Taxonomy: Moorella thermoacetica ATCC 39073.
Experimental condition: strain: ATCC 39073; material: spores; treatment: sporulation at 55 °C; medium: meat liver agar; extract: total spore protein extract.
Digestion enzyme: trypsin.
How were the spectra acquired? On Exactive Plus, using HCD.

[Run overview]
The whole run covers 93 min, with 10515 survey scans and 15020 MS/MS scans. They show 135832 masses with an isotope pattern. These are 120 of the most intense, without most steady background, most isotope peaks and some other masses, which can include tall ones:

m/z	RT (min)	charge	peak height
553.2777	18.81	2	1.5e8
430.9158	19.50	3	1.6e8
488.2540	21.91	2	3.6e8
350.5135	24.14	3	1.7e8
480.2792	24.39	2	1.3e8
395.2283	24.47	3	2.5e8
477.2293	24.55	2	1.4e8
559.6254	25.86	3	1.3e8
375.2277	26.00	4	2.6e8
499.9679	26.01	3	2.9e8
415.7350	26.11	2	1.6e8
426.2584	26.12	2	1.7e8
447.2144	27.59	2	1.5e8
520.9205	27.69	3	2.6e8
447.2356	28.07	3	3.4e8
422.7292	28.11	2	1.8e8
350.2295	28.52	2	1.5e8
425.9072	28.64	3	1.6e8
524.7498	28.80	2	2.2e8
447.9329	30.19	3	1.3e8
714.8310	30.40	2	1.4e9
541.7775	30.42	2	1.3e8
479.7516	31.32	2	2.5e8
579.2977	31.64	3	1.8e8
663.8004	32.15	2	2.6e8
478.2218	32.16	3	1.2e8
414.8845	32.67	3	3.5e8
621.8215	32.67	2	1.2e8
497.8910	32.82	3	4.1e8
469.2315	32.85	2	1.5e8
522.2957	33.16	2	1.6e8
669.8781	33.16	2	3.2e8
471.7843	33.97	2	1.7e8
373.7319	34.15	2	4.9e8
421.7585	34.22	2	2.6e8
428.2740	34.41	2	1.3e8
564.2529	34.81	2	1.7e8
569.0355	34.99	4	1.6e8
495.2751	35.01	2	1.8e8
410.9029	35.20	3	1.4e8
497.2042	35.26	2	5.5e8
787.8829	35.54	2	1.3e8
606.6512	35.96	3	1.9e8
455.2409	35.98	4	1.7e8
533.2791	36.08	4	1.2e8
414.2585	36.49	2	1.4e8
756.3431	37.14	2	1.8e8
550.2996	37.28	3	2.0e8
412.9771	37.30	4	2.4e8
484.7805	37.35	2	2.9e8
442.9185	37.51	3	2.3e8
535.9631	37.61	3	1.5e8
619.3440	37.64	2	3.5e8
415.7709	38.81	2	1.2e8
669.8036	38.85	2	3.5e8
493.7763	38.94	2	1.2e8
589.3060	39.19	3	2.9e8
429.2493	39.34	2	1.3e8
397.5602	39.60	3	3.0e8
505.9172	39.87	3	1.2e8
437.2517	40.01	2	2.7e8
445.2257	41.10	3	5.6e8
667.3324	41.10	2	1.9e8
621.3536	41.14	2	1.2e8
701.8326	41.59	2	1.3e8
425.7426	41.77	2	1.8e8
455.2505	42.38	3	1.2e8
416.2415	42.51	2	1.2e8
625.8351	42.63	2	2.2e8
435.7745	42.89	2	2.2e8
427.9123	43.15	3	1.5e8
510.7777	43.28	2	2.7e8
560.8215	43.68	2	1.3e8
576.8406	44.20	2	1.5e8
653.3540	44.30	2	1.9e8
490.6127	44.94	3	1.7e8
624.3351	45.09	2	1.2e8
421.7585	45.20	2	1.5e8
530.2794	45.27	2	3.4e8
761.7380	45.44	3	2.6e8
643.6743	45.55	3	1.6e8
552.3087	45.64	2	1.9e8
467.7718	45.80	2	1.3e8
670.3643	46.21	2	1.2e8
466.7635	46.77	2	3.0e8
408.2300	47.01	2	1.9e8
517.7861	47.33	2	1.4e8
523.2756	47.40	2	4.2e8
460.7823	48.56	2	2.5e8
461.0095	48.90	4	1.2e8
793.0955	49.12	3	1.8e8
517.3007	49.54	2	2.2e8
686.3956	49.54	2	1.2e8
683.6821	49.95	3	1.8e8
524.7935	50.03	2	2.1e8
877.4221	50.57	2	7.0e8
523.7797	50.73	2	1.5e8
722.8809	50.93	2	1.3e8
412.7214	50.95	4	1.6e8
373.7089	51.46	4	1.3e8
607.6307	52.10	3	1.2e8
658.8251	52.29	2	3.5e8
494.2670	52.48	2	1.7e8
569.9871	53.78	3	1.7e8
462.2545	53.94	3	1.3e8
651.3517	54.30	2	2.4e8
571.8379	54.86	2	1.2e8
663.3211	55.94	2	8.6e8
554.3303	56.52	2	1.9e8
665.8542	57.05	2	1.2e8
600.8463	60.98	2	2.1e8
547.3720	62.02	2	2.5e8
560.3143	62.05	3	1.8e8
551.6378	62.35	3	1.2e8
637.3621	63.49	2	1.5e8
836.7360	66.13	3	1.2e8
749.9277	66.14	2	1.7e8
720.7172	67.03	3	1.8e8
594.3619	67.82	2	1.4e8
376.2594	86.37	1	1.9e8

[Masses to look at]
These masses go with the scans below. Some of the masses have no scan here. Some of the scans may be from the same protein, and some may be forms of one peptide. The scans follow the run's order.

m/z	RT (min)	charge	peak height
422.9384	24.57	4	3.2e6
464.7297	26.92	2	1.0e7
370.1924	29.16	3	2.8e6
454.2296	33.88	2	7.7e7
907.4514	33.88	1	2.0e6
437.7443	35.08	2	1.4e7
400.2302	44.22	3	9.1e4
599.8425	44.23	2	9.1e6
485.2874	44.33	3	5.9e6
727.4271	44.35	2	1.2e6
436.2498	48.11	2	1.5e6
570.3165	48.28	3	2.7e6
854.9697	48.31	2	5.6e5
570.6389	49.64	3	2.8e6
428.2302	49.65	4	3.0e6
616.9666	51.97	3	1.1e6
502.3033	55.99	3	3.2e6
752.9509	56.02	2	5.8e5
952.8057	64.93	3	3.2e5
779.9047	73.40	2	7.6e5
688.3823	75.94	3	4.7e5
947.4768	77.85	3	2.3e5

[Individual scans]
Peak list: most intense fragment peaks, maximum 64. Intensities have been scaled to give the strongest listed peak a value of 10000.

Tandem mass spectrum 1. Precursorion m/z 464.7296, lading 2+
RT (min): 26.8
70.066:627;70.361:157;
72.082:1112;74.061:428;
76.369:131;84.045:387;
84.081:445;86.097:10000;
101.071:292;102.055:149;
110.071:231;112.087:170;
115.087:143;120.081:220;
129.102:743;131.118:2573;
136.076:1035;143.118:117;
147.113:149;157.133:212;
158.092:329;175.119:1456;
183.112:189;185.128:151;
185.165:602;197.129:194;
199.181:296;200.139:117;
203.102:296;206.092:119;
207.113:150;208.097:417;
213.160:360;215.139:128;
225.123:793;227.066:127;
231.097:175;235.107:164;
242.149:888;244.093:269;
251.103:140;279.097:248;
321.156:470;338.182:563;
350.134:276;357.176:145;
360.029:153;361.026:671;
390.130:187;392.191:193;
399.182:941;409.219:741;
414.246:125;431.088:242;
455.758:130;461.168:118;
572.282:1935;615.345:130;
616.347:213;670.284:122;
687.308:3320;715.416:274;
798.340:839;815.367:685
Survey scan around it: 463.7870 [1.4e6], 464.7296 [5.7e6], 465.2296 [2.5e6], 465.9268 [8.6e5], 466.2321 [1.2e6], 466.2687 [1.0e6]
Sequences that fit:
1) LQDYAYR | 99%
Source protein: Ferredoxin (Moth_1888, Q2RHA1)
Annotated peaks:
ion	m/z
imm(Q-17)	84.045
imm(L/I)	86.097
imm(Q)	101.071
imm(R-17)	112.087
imm(Y)	136.076
y1-17	158.092
y1	175.119
int. YA-28	207.113
b2-17	225.123
int. YA	235.107
b2	242.149
int. QD	244.093
int. DY-28	251.103
int. DY	279.097
y2-17	321.156
y2	338.182
int. DYA	350.134
b3	357.176
y3-17	392.191
y6-18^2	399.182
y3	409.219
y4	572.282
y5-17	670.284
y5	687.308
y6-17	798.340
y6	815.367

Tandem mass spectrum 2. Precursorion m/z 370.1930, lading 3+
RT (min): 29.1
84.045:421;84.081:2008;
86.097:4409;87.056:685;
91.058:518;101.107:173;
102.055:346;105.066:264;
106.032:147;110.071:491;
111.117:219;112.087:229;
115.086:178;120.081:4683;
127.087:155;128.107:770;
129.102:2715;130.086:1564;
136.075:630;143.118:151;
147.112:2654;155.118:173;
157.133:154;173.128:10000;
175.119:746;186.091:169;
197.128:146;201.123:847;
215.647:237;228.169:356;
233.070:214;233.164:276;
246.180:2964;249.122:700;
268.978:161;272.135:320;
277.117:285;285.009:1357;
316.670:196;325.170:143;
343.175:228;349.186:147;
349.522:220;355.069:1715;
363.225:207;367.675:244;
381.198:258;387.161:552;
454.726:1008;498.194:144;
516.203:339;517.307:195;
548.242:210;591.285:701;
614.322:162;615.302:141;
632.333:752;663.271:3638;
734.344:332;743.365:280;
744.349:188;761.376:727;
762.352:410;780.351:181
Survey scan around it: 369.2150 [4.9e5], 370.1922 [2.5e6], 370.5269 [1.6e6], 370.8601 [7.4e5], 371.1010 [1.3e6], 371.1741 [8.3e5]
Sequences that fit:
1) SIFEDRDVK | 99%
Source protein: DUF3368 domain-containing protein (Moth_0319, Q2RLN6)
Annotated peaks:
ion	m/z
imm(E-18)	84.045
imm(K-17)	84.081
imm(L/I)	86.097
imm(K)	101.107
imm(E)	102.055
imm(R-17)	112.087
imm(F)	120.081
y1-18	129.102
y1-17	130.086
y1	147.112
a2	173.128
b2	201.123
y2-18	228.169
y2	246.180
int. FE-28	249.122
int. DR	272.135
int. FE	277.117
y5^2	316.670
int. DRD	387.161
y7^2	454.726
int. EDRD	516.203
y4	517.307
int. FEDR	548.242
y5-18	614.322
y5-17	615.302
y5	632.333
y6-18	743.365
y6-17	744.349
y6	761.376

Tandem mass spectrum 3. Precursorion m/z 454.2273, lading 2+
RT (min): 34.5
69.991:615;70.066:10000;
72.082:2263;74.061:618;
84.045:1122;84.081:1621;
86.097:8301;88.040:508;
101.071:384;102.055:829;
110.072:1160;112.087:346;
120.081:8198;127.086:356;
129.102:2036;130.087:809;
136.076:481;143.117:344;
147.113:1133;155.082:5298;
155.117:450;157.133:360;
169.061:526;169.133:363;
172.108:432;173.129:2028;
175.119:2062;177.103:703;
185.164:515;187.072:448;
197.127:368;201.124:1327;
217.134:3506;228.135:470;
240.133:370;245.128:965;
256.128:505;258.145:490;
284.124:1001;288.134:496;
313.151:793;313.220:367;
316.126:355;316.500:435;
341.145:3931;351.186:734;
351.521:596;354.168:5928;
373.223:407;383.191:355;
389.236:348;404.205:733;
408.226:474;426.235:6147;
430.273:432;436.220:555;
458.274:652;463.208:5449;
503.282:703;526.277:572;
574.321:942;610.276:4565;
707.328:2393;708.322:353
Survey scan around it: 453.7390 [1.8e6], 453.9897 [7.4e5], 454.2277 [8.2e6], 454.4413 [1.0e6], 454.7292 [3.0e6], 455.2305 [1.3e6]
Sequences that fit:
1) LSPFGAC[Carbamidomethyl]R | 99%
Source protein: Ferredoxin (Moth_1888, Q2RHA1)
Annotated peaks:
ion	m/z
imm(P)	70.066
imm(L/I)	86.097
imm(R-17)	112.087
imm(F)	120.081
a2	173.129
y1	175.119
b2	201.124
int. PF-28	217.134
int. PF	245.128
y6^2	354.168
y4	463.208
y5	610.276
y6	707.328

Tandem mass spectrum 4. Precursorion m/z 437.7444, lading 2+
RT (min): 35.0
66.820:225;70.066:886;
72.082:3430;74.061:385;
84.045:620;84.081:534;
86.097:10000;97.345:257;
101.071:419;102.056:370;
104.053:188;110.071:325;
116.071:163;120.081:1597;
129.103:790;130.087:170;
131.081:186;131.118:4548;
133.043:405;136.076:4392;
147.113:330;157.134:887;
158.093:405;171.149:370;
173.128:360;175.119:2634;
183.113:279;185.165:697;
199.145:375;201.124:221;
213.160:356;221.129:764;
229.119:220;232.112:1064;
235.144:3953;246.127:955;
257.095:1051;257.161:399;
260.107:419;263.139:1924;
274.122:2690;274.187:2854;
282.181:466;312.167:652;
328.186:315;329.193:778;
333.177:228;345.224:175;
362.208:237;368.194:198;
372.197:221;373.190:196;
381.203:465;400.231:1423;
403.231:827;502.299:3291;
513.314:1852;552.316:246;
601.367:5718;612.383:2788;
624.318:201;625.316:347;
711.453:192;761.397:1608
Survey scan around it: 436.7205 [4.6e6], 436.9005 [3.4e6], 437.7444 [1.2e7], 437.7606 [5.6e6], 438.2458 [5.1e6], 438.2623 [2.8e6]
Sequences that fit:
1) LC[Carbamidomethyl]VVEVR | 99%
Source protein: Ferredoxin (Moth_1888, Q2RHA1)
Annotated peaks:
ion	m/z
imm(V)	72.082
imm(E-18)	84.045
imm(L/I)	86.097
imm(E)	102.056
imm(C(cam))	133.043
y1-17	158.093
int. VV-28	171.149
y1	175.119
int. VV	199.145
int. VE-28	201.124
int. VE	229.119
int. C[Carbamidomethyl]V-28	232.112
a2	246.127
y2-17	257.161
int. C[Carbamidomethyl]V	260.107
b2	274.122
y2	274.187
int. VVE	328.186
y6-18^2	372.197
b3	373.190
y6^2	381.203
y3	403.231
y4	502.299
y5	601.367
y6	761.397

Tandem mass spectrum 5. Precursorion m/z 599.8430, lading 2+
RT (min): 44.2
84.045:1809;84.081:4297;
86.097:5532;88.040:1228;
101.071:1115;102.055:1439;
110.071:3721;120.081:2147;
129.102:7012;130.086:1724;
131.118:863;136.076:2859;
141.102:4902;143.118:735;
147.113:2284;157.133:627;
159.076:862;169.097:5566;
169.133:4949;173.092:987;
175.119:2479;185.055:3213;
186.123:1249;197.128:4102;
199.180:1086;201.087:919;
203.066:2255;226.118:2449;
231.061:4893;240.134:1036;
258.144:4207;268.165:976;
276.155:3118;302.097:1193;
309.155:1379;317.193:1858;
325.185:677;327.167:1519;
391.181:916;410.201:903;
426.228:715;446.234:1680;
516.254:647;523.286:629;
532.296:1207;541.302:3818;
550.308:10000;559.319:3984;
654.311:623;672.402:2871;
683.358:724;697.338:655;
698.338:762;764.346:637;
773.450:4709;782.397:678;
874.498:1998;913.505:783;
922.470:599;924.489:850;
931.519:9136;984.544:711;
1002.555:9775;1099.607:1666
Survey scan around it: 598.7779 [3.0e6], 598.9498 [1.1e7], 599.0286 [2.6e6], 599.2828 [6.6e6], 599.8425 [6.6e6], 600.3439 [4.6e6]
Sequences that fit:
1) VPAGTTILEAAR | 99%
Source protein: Ferredoxin (Moth_1888, Q2RHA1)
Annotated peaks:
ion	m/z
imm(E-18)	84.045
imm(L/I)	86.097
imm(E)	102.055
int. PA-28	141.102
int. GT	159.076
int. PA	169.097
a2	169.133
int. EA-28	173.092
y1	175.119
b2	197.128
int. EA	201.087
int. PAG	226.118
b3	268.165
y3	317.193
b4	325.185
int. PAGT	327.167
y4	446.234
y11^2	550.308
y5	559.319
y6	672.402
y7	773.450
y8	874.498
y9-18	913.505
y9	931.519
y10-18	984.544
y10	1002.555
y11	1099.607

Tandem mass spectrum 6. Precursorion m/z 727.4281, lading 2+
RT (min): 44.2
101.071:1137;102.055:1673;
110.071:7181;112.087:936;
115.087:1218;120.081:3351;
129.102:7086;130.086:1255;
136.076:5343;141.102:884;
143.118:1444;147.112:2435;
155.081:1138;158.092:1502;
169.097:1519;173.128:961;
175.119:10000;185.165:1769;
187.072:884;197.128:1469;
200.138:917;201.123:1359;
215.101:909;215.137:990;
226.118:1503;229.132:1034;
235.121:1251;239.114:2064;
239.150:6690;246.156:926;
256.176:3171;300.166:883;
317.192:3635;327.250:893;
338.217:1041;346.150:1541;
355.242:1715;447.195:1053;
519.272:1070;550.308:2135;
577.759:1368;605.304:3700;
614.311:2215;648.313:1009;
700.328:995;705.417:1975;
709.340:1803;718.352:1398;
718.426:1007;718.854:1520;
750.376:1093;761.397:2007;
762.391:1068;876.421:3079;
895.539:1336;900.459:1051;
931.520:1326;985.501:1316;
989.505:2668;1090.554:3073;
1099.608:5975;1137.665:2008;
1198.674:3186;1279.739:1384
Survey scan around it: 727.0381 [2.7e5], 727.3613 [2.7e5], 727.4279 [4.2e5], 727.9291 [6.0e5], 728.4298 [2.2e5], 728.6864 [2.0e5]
Against scan 5, this peptide measures about 255.17 Da heavier. The peaks in common include that scan's y1, y3, y9, y11 and y11^2.
Sequences that fit:
1) VRVPAGTTILEAAR | 99%
Source protein: Ferredoxin (Moth_1888, Q2RHA1)
Annotated peaks:
ion	m/z
imm(E)	102.055
imm(R-17)	112.087
y1-17	158.092
y1	175.119
int. PAG	226.118
y2-17	229.132
b2-17	239.150
y2	246.156
b2	256.176
y3-17	300.166
y3	317.192
a3	327.250
b3-17	338.217
b3	355.242
y11^2	550.308
prec-18^2	718.426
b9	895.539
y9	931.520
y11	1099.608
b11	1137.665
y12	1198.674
b13	1279.739

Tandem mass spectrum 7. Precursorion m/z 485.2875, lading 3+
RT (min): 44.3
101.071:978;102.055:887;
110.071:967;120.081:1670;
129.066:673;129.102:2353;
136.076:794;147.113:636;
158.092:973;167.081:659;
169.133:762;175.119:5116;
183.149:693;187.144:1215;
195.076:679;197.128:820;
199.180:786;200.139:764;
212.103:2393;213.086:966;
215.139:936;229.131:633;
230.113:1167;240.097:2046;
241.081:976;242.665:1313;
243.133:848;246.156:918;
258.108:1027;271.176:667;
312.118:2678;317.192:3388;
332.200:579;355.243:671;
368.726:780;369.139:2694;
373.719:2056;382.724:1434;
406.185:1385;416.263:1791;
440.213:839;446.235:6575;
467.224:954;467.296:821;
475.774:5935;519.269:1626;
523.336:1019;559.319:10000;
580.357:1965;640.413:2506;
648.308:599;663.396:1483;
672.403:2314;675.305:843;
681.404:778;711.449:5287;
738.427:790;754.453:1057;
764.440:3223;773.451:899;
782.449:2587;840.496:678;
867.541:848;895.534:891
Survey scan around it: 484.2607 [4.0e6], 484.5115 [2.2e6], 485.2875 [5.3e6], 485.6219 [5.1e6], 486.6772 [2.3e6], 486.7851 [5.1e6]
The same neutral mass as scan 6, at another charge and at about the same time. Shared peaks include that scan's b3, b9, y1, y2 and y3.
Sequences that fit:
1) VRVPAGTTILEAAR | 99%
Source protein: Ferredoxin (Moth_1888, Q2RHA1)
Annotated peaks:
ion	m/z
int. AG-28	101.071
imm(E)	102.055
b2-17^2	120.081
int. AG	129.066
y1-17	158.092
int. VP-28	169.133
y1	175.119
int. TI-28	187.144
int. VP	197.128
int. AGT-18	212.103
int. TI	215.139
y2-17	229.131
int. AGT	230.113
int. LE	243.133
y2	246.156
y3	317.192
b7-18^2	332.200
b3	355.243
b8-18^2	382.724
y4	446.235
b5	523.336
y5	559.319
b6	580.357
b7-18	663.396
y6	672.403
b7	681.404
a8	754.453
b8-18	764.440
y7	773.451
b8	782.449
a9	867.541
b9	895.534

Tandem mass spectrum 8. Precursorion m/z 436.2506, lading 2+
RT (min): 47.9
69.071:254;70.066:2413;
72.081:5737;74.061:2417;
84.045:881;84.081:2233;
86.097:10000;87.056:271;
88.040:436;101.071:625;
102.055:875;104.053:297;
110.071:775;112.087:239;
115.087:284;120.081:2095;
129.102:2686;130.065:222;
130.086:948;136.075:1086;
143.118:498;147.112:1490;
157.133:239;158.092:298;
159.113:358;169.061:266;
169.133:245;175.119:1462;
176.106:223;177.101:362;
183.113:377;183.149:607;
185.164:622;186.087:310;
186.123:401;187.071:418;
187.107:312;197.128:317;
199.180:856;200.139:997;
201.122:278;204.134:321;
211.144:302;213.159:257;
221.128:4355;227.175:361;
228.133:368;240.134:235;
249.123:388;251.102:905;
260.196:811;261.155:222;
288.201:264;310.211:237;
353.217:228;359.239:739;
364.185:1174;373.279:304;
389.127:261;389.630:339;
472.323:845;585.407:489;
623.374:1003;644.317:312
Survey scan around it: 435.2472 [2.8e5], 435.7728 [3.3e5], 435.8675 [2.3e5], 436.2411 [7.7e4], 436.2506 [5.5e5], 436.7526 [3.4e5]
Sequences that fit:
1) TFSYLIK | 98%
Source protein: DUF3368 domain-containing protein (Moth_0319, Q2RLN6)
Annotated peaks:
ion	m/z
a1	74.061
imm(K-17)	84.081
imm(L/I)	86.097
imm(F)	120.081
y1-18	129.102
y1-17	130.086
imm(Y)	136.075
y1	147.112
int. LI-28	199.180
a2	221.128
int. LI	227.175
b2	249.123
int. SY	251.102
y2	260.196
int. SYL	364.185
y3	373.279
y5	623.374

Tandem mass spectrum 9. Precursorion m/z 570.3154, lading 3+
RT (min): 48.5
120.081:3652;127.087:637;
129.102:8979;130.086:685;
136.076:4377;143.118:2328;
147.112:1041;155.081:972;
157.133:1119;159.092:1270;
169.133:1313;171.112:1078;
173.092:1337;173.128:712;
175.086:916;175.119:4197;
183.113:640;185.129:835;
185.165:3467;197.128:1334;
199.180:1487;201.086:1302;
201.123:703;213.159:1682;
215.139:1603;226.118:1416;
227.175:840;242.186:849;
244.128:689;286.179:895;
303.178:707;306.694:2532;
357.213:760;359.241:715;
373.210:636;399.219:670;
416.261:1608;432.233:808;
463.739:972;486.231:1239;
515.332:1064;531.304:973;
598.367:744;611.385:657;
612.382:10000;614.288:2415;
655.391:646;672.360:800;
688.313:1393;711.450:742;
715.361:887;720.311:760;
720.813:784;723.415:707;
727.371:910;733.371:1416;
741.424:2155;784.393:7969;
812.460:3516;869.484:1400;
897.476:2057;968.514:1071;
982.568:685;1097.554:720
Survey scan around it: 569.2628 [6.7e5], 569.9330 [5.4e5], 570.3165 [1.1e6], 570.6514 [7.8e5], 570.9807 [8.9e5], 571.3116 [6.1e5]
Sequences that fit:
1) DRVDQLGIAEPVIQR | 99%
Source protein: Protein translocase subunit SecD (secD, Q2RHU6)
Annotated peaks:
ion	m/z
int. LG-28	143.118
int. IA-28	157.133
int. PV-28	169.133
int. LG	171.112
int. AE-28	173.092
y1	175.119
int. IA	185.129
int. VI-28	185.165
int. PV	197.128
int. AE	201.086
int. VI	213.159
y2	303.178
y5^2	306.694
y3	416.261
b4	486.231
y4	515.332
y5	612.382
b5	614.288
y6-18	723.415
b6	727.371
y6	741.424
b7	784.393
y7	812.460
a8	869.484
b8	897.476
b9	968.514
y9	982.568
b10	1097.554

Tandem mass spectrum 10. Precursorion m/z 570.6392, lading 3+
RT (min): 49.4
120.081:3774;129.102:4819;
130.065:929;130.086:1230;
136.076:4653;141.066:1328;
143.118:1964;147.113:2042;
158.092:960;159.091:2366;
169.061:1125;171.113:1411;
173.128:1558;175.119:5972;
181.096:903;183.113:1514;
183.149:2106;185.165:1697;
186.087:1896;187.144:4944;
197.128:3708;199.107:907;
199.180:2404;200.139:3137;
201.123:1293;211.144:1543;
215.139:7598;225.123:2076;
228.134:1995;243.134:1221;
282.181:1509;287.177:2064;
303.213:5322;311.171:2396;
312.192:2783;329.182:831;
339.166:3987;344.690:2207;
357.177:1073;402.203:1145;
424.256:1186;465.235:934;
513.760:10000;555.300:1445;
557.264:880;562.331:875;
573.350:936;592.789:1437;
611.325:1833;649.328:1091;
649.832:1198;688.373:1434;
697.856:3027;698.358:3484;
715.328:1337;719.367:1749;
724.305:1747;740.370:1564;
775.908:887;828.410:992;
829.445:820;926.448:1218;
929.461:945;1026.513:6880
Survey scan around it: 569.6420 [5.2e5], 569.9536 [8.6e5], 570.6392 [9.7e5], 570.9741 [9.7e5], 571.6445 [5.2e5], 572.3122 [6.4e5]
Sequences that fit:
1) ELNITIPTLC[Carbamidomethyl]HDKR | 99%
Source protein: Ferredoxin (Moth_1888, Q2RHA1)
Annotated peaks:
ion	m/z
y1-17	158.092
y1	175.119
a2	215.139
b2-18	225.123
b2	243.134
y2	303.213
int. TIP	312.192
a3	329.182
b3-18	339.166
b3	357.177
y7^2	465.235
y8^2	513.760
y4	555.300
y5	715.328
int. PTLC[Carbamidomethyl]HD	724.305
y6	828.410
y7	929.461
y8	1026.513

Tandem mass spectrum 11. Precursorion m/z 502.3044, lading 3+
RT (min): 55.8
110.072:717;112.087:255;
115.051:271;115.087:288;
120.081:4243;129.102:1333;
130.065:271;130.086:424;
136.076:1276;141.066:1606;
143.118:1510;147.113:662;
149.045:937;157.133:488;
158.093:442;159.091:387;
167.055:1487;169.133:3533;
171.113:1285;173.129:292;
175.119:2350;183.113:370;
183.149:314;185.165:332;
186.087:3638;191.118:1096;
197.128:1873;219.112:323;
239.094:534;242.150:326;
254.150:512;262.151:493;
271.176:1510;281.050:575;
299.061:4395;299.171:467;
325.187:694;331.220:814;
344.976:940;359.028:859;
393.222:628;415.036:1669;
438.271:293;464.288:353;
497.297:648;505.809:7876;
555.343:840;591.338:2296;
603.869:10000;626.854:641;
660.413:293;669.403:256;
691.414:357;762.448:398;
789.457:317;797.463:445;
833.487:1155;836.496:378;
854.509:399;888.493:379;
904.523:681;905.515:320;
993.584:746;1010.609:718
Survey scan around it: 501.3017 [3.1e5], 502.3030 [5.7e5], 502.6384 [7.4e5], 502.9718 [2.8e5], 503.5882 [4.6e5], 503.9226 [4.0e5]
Sequences that fit:
1) GGALPVPVQIIERR | 99%
Source protein: Protein translocase subunit SecD (secD, Q2RHU6)
Annotated peaks:
ion	m/z
imm(R-17)	112.087
b2	115.051
a3	158.093
y1	175.119
b3	186.087
int. GAL	242.150
a4	271.176
b4	299.171
int. PVQ	325.187
y2	331.220
int. PVQI	438.271
y12^3	464.288
y8-17^2	497.297
y8^2	505.809
y9^2	555.343
y10^2	603.869
y11^2	660.413
y5-17	669.403
b8	691.414
y6-17	797.463
y8-17	993.584
y8	1010.609

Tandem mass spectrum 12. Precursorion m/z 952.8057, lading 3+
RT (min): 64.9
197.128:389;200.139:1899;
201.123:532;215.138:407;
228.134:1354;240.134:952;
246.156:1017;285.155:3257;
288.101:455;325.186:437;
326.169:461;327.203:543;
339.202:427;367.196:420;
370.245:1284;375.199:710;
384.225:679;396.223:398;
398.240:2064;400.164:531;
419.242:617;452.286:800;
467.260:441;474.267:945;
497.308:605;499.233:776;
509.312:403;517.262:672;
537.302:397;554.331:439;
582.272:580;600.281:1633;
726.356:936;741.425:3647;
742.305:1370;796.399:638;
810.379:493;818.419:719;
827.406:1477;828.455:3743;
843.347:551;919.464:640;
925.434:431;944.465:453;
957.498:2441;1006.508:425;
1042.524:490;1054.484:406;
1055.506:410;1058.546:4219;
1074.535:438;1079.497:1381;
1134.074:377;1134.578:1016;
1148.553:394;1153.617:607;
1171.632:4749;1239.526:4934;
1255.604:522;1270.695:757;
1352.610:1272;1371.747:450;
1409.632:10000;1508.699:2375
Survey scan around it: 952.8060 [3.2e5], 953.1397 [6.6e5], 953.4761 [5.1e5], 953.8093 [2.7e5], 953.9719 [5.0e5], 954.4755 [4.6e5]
Sequences that fit:
1) NLPAAC[Carbamidomethyl]VTPVEEGM[Oxidation]TVLTESPAVVEAR | 99%
Source protein: Ferredoxin (Moth_1888, Q2RHA1)
Annotated peaks:
ion	m/z
int. PV	197.128
a2	200.139
int. VT	201.123
int. LT	215.138
b2	228.134
int. PAA	240.134
y2	246.156
b3	325.186
int. PVE	326.169
y3	375.199
b4	396.223
int. PAAC[Carbamidomethyl]	400.164
b5	467.260
y4	474.267
int. PAAC[Carbamidomethyl]V	499.233
int. PAAC[Carbamidomethyl]VT	600.281
b7	726.356
y7	741.425
b8-17	810.379
b8	827.406
y8	828.455
y9	957.498
b10-17	1006.508
y10	1058.546
y11-18	1153.617
y11	1171.632
y12	1270.695
y13	1371.747
Probable co-eluting peptide: GINLVGIC[Carbamidomethyl]C[Carbamidomethyl]TGNEVLMR/2 at m/z 953.47, with b3 285.155, b4 398.240, y3 419.242, b5 497.308, b6 554.331, y7 818.419, y8 919.464, y9 1079.497, y10 1239.526, y11 1352.610, y12 1409.632, y13 1508.699

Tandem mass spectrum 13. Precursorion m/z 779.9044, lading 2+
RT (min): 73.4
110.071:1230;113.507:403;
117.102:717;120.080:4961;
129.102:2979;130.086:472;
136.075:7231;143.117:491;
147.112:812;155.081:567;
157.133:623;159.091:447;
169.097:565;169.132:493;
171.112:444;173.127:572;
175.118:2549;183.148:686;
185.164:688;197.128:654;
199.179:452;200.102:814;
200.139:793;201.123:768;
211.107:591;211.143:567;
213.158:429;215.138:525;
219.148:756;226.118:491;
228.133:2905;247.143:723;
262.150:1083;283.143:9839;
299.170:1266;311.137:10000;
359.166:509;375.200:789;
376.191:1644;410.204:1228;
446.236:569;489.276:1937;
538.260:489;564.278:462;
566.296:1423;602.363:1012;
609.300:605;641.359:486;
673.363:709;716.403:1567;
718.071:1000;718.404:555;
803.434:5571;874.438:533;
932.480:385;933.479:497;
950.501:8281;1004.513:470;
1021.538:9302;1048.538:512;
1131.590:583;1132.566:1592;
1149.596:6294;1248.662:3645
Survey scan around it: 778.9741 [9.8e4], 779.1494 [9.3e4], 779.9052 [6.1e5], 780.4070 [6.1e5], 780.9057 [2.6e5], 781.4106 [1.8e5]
Sequences that fit:
1) YFVQAFSNLLNSR | 99%
Source protein: Diguanylate cyclase (GGDEF domain) (Moth_0223, Q2RLY1)
Annotated peaks:
ion	m/z
imm(F)	120.080
imm(Y)	136.075
y1	175.118
int. QA	200.102
int. VQ-28	200.139
int. FV-28	219.148
int. VQ	228.133
int. FV	247.143
y2	262.150
a2	283.143
int. VQA	299.170
b2	311.137
y3-17	359.166
int. FVQ	375.200
y3	376.191
b3	410.204
int. FVQA	446.236
y4	489.276
b4	538.260
y10-18^2	566.296
y5	602.363
b5	609.300
y6	716.403
y7	803.434
y8-17	933.479
y8	950.501
y9-17	1004.513
y9	1021.538
y10-18	1131.590
y10-17	1132.566
y10	1149.596
y11	1248.662

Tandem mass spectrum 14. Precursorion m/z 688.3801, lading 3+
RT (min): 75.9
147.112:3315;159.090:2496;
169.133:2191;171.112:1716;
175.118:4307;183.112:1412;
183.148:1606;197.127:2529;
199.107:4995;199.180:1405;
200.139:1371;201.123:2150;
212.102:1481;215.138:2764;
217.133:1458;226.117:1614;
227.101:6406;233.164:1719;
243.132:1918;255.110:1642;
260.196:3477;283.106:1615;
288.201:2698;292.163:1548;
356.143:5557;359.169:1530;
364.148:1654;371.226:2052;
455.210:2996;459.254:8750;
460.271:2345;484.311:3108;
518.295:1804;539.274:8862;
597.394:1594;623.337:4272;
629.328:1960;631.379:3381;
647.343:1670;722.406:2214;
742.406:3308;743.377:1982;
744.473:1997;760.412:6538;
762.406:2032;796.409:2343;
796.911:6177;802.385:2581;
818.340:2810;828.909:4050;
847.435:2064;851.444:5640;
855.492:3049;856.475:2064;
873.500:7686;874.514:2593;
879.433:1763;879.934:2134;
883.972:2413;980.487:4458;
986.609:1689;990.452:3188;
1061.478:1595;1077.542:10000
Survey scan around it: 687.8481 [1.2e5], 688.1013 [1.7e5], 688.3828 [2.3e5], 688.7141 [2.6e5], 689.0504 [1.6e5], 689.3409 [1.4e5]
Sequences that fit:
1) EIFKEILIPEEVYAEIK | 99%
Source protein: DUF3368 domain-containing protein (Moth_0319, Q2RLN6)
Annotated peaks:
ion	m/z
y1	147.112
int. PE-28	199.107
a2	215.138
int. PE	227.101
b2	243.132
y2	260.196
int. PEE	356.143
int. YAE	364.148
y3-18	371.226
int. PEEV	455.210
y4	460.271
int. KEIL	484.311
b4	518.295
y9^2	539.274
y5	623.337
b5-18	629.328
b5	647.343
y6	722.406
b6-18	742.406
b6	760.412
y7	851.444
b7-18	855.492
b7-17	856.475
b7	873.500
y8	980.487
y9	1077.542

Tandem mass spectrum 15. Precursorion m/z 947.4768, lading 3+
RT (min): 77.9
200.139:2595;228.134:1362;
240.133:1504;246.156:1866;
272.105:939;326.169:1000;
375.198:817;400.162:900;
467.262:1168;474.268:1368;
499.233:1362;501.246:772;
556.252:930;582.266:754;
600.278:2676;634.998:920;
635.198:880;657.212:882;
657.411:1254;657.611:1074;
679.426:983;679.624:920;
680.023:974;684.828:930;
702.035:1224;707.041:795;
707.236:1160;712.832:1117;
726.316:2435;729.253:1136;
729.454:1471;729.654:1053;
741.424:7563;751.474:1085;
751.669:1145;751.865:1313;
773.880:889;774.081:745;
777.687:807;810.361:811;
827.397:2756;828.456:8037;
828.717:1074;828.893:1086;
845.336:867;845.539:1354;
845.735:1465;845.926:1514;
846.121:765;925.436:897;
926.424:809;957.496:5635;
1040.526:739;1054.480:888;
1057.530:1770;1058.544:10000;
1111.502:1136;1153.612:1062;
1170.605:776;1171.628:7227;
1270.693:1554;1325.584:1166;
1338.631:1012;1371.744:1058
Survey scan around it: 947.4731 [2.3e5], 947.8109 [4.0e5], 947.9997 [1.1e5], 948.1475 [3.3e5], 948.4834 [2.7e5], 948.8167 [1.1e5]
Compared with scan 12, this peptide measures about 15.99 Da lighter. Recurring here: scan 12's y4, y7, y8, y9, y10, y11, y12 and y13.
Sequences that fit:
1) NLPAAC[Carbamidomethyl]VTPVEEGMTVLTESPAVVEAR | 99%
Source protein: Ferredoxin (Moth_1888, Q2RHA1)
Annotated peaks:
ion	m/z
a2	200.139
b2	228.134
int. PAA	240.133
y2	246.156
int. PVE	326.169
y3	375.198
int. PAAC[Carbamidomethyl]	400.162
b5	467.262
y4	474.268
int. PAAC[Carbamidomethyl]V	499.233
int. PAAC[Carbamidomethyl]VT	600.278
y7	741.424
y8	828.456
y9	957.496
y10-18	1040.526
y10	1058.544
y11-18	1153.612
y11	1171.628
y12	1270.693
b13	1338.631
y13	1371.744

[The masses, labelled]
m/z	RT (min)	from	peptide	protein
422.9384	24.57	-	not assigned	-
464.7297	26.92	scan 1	LQDYAYR	Ferredoxin (Q2RHA1)
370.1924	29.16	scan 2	SIFEDRDVK	DUF3368 domain-containing protein (Q2RLN6)
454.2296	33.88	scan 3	LSPFGAC[Carbamidomethyl]R	Ferredoxin (Q2RHA1)
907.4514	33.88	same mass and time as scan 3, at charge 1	LSPFGAC[Carbamidomethyl]R	Ferredoxin (Q2RHA1)
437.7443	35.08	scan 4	LC[Carbamidomethyl]VVEVR	Ferredoxin (Q2RHA1)
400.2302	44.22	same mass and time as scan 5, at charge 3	VPAGTTILEAAR	Ferredoxin (Q2RHA1)
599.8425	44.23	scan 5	VPAGTTILEAAR	Ferredoxin (Q2RHA1)
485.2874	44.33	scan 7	VRVPAGTTILEAAR	Ferredoxin (Q2RHA1)
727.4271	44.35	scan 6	VRVPAGTTILEAAR	Ferredoxin (Q2RHA1)
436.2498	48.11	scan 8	TFSYLIK	DUF3368 domain-containing protein (Q2RLN6)
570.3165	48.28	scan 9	DRVDQLGIAEPVIQR	secD
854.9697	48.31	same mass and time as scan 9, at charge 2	DRVDQLGIAEPVIQR	secD
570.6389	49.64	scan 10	ELNITIPTLC[Carbamidomethyl]HDKR	Ferredoxin (Q2RHA1)
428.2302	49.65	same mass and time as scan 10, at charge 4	ELNITIPTLC[Carbamidomethyl]HDKR	Ferredoxin (Q2RHA1)
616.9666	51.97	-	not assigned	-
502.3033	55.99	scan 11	GGALPVPVQIIERR	secD
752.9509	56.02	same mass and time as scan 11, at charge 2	GGALPVPVQIIERR	secD
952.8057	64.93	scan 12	NLPAAC[Carbamidomethyl]VTPVEEGM[Oxidation]TVLTESPAVVEAR	Ferredoxin (Q2RHA1)
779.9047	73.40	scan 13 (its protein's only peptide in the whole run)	YFVQAFSNLLNSR	Diguanylate cyclase (GGDEF domain) (Q2RLY1) (rests on one peptide)
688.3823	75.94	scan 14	EIFKEILIPEEVYAEIK	DUF3368 domain-containing protein (Q2RLN6)
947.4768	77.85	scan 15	NLPAAC[Carbamidomethyl]VTPVEEGMTVLTESPAVVEAR	Ferredoxin (Q2RHA1)

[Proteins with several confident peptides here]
- Scans 1, 3, 4, 5, 6, 7, 10, 12 and 15: 7 peptides of Ferredoxin (Moth_1888, Q2RHA1). These scans cover residues 13-55, 59-85 and 111-117 of its 307 residues.
- Scans 2, 8 and 14: 3 peptides of DUF3368 domain-containing protein (Moth_0319, Q2RLN6). These scans cover residues 24-40, 64-70 and 109-117 of its 160 residues.
- Scans 9 and 11: 2 peptides of Protein translocase subunit SecD (secD, Q2RHU6). These scans cover residues 106-120 and 257-270 of its 461 residues.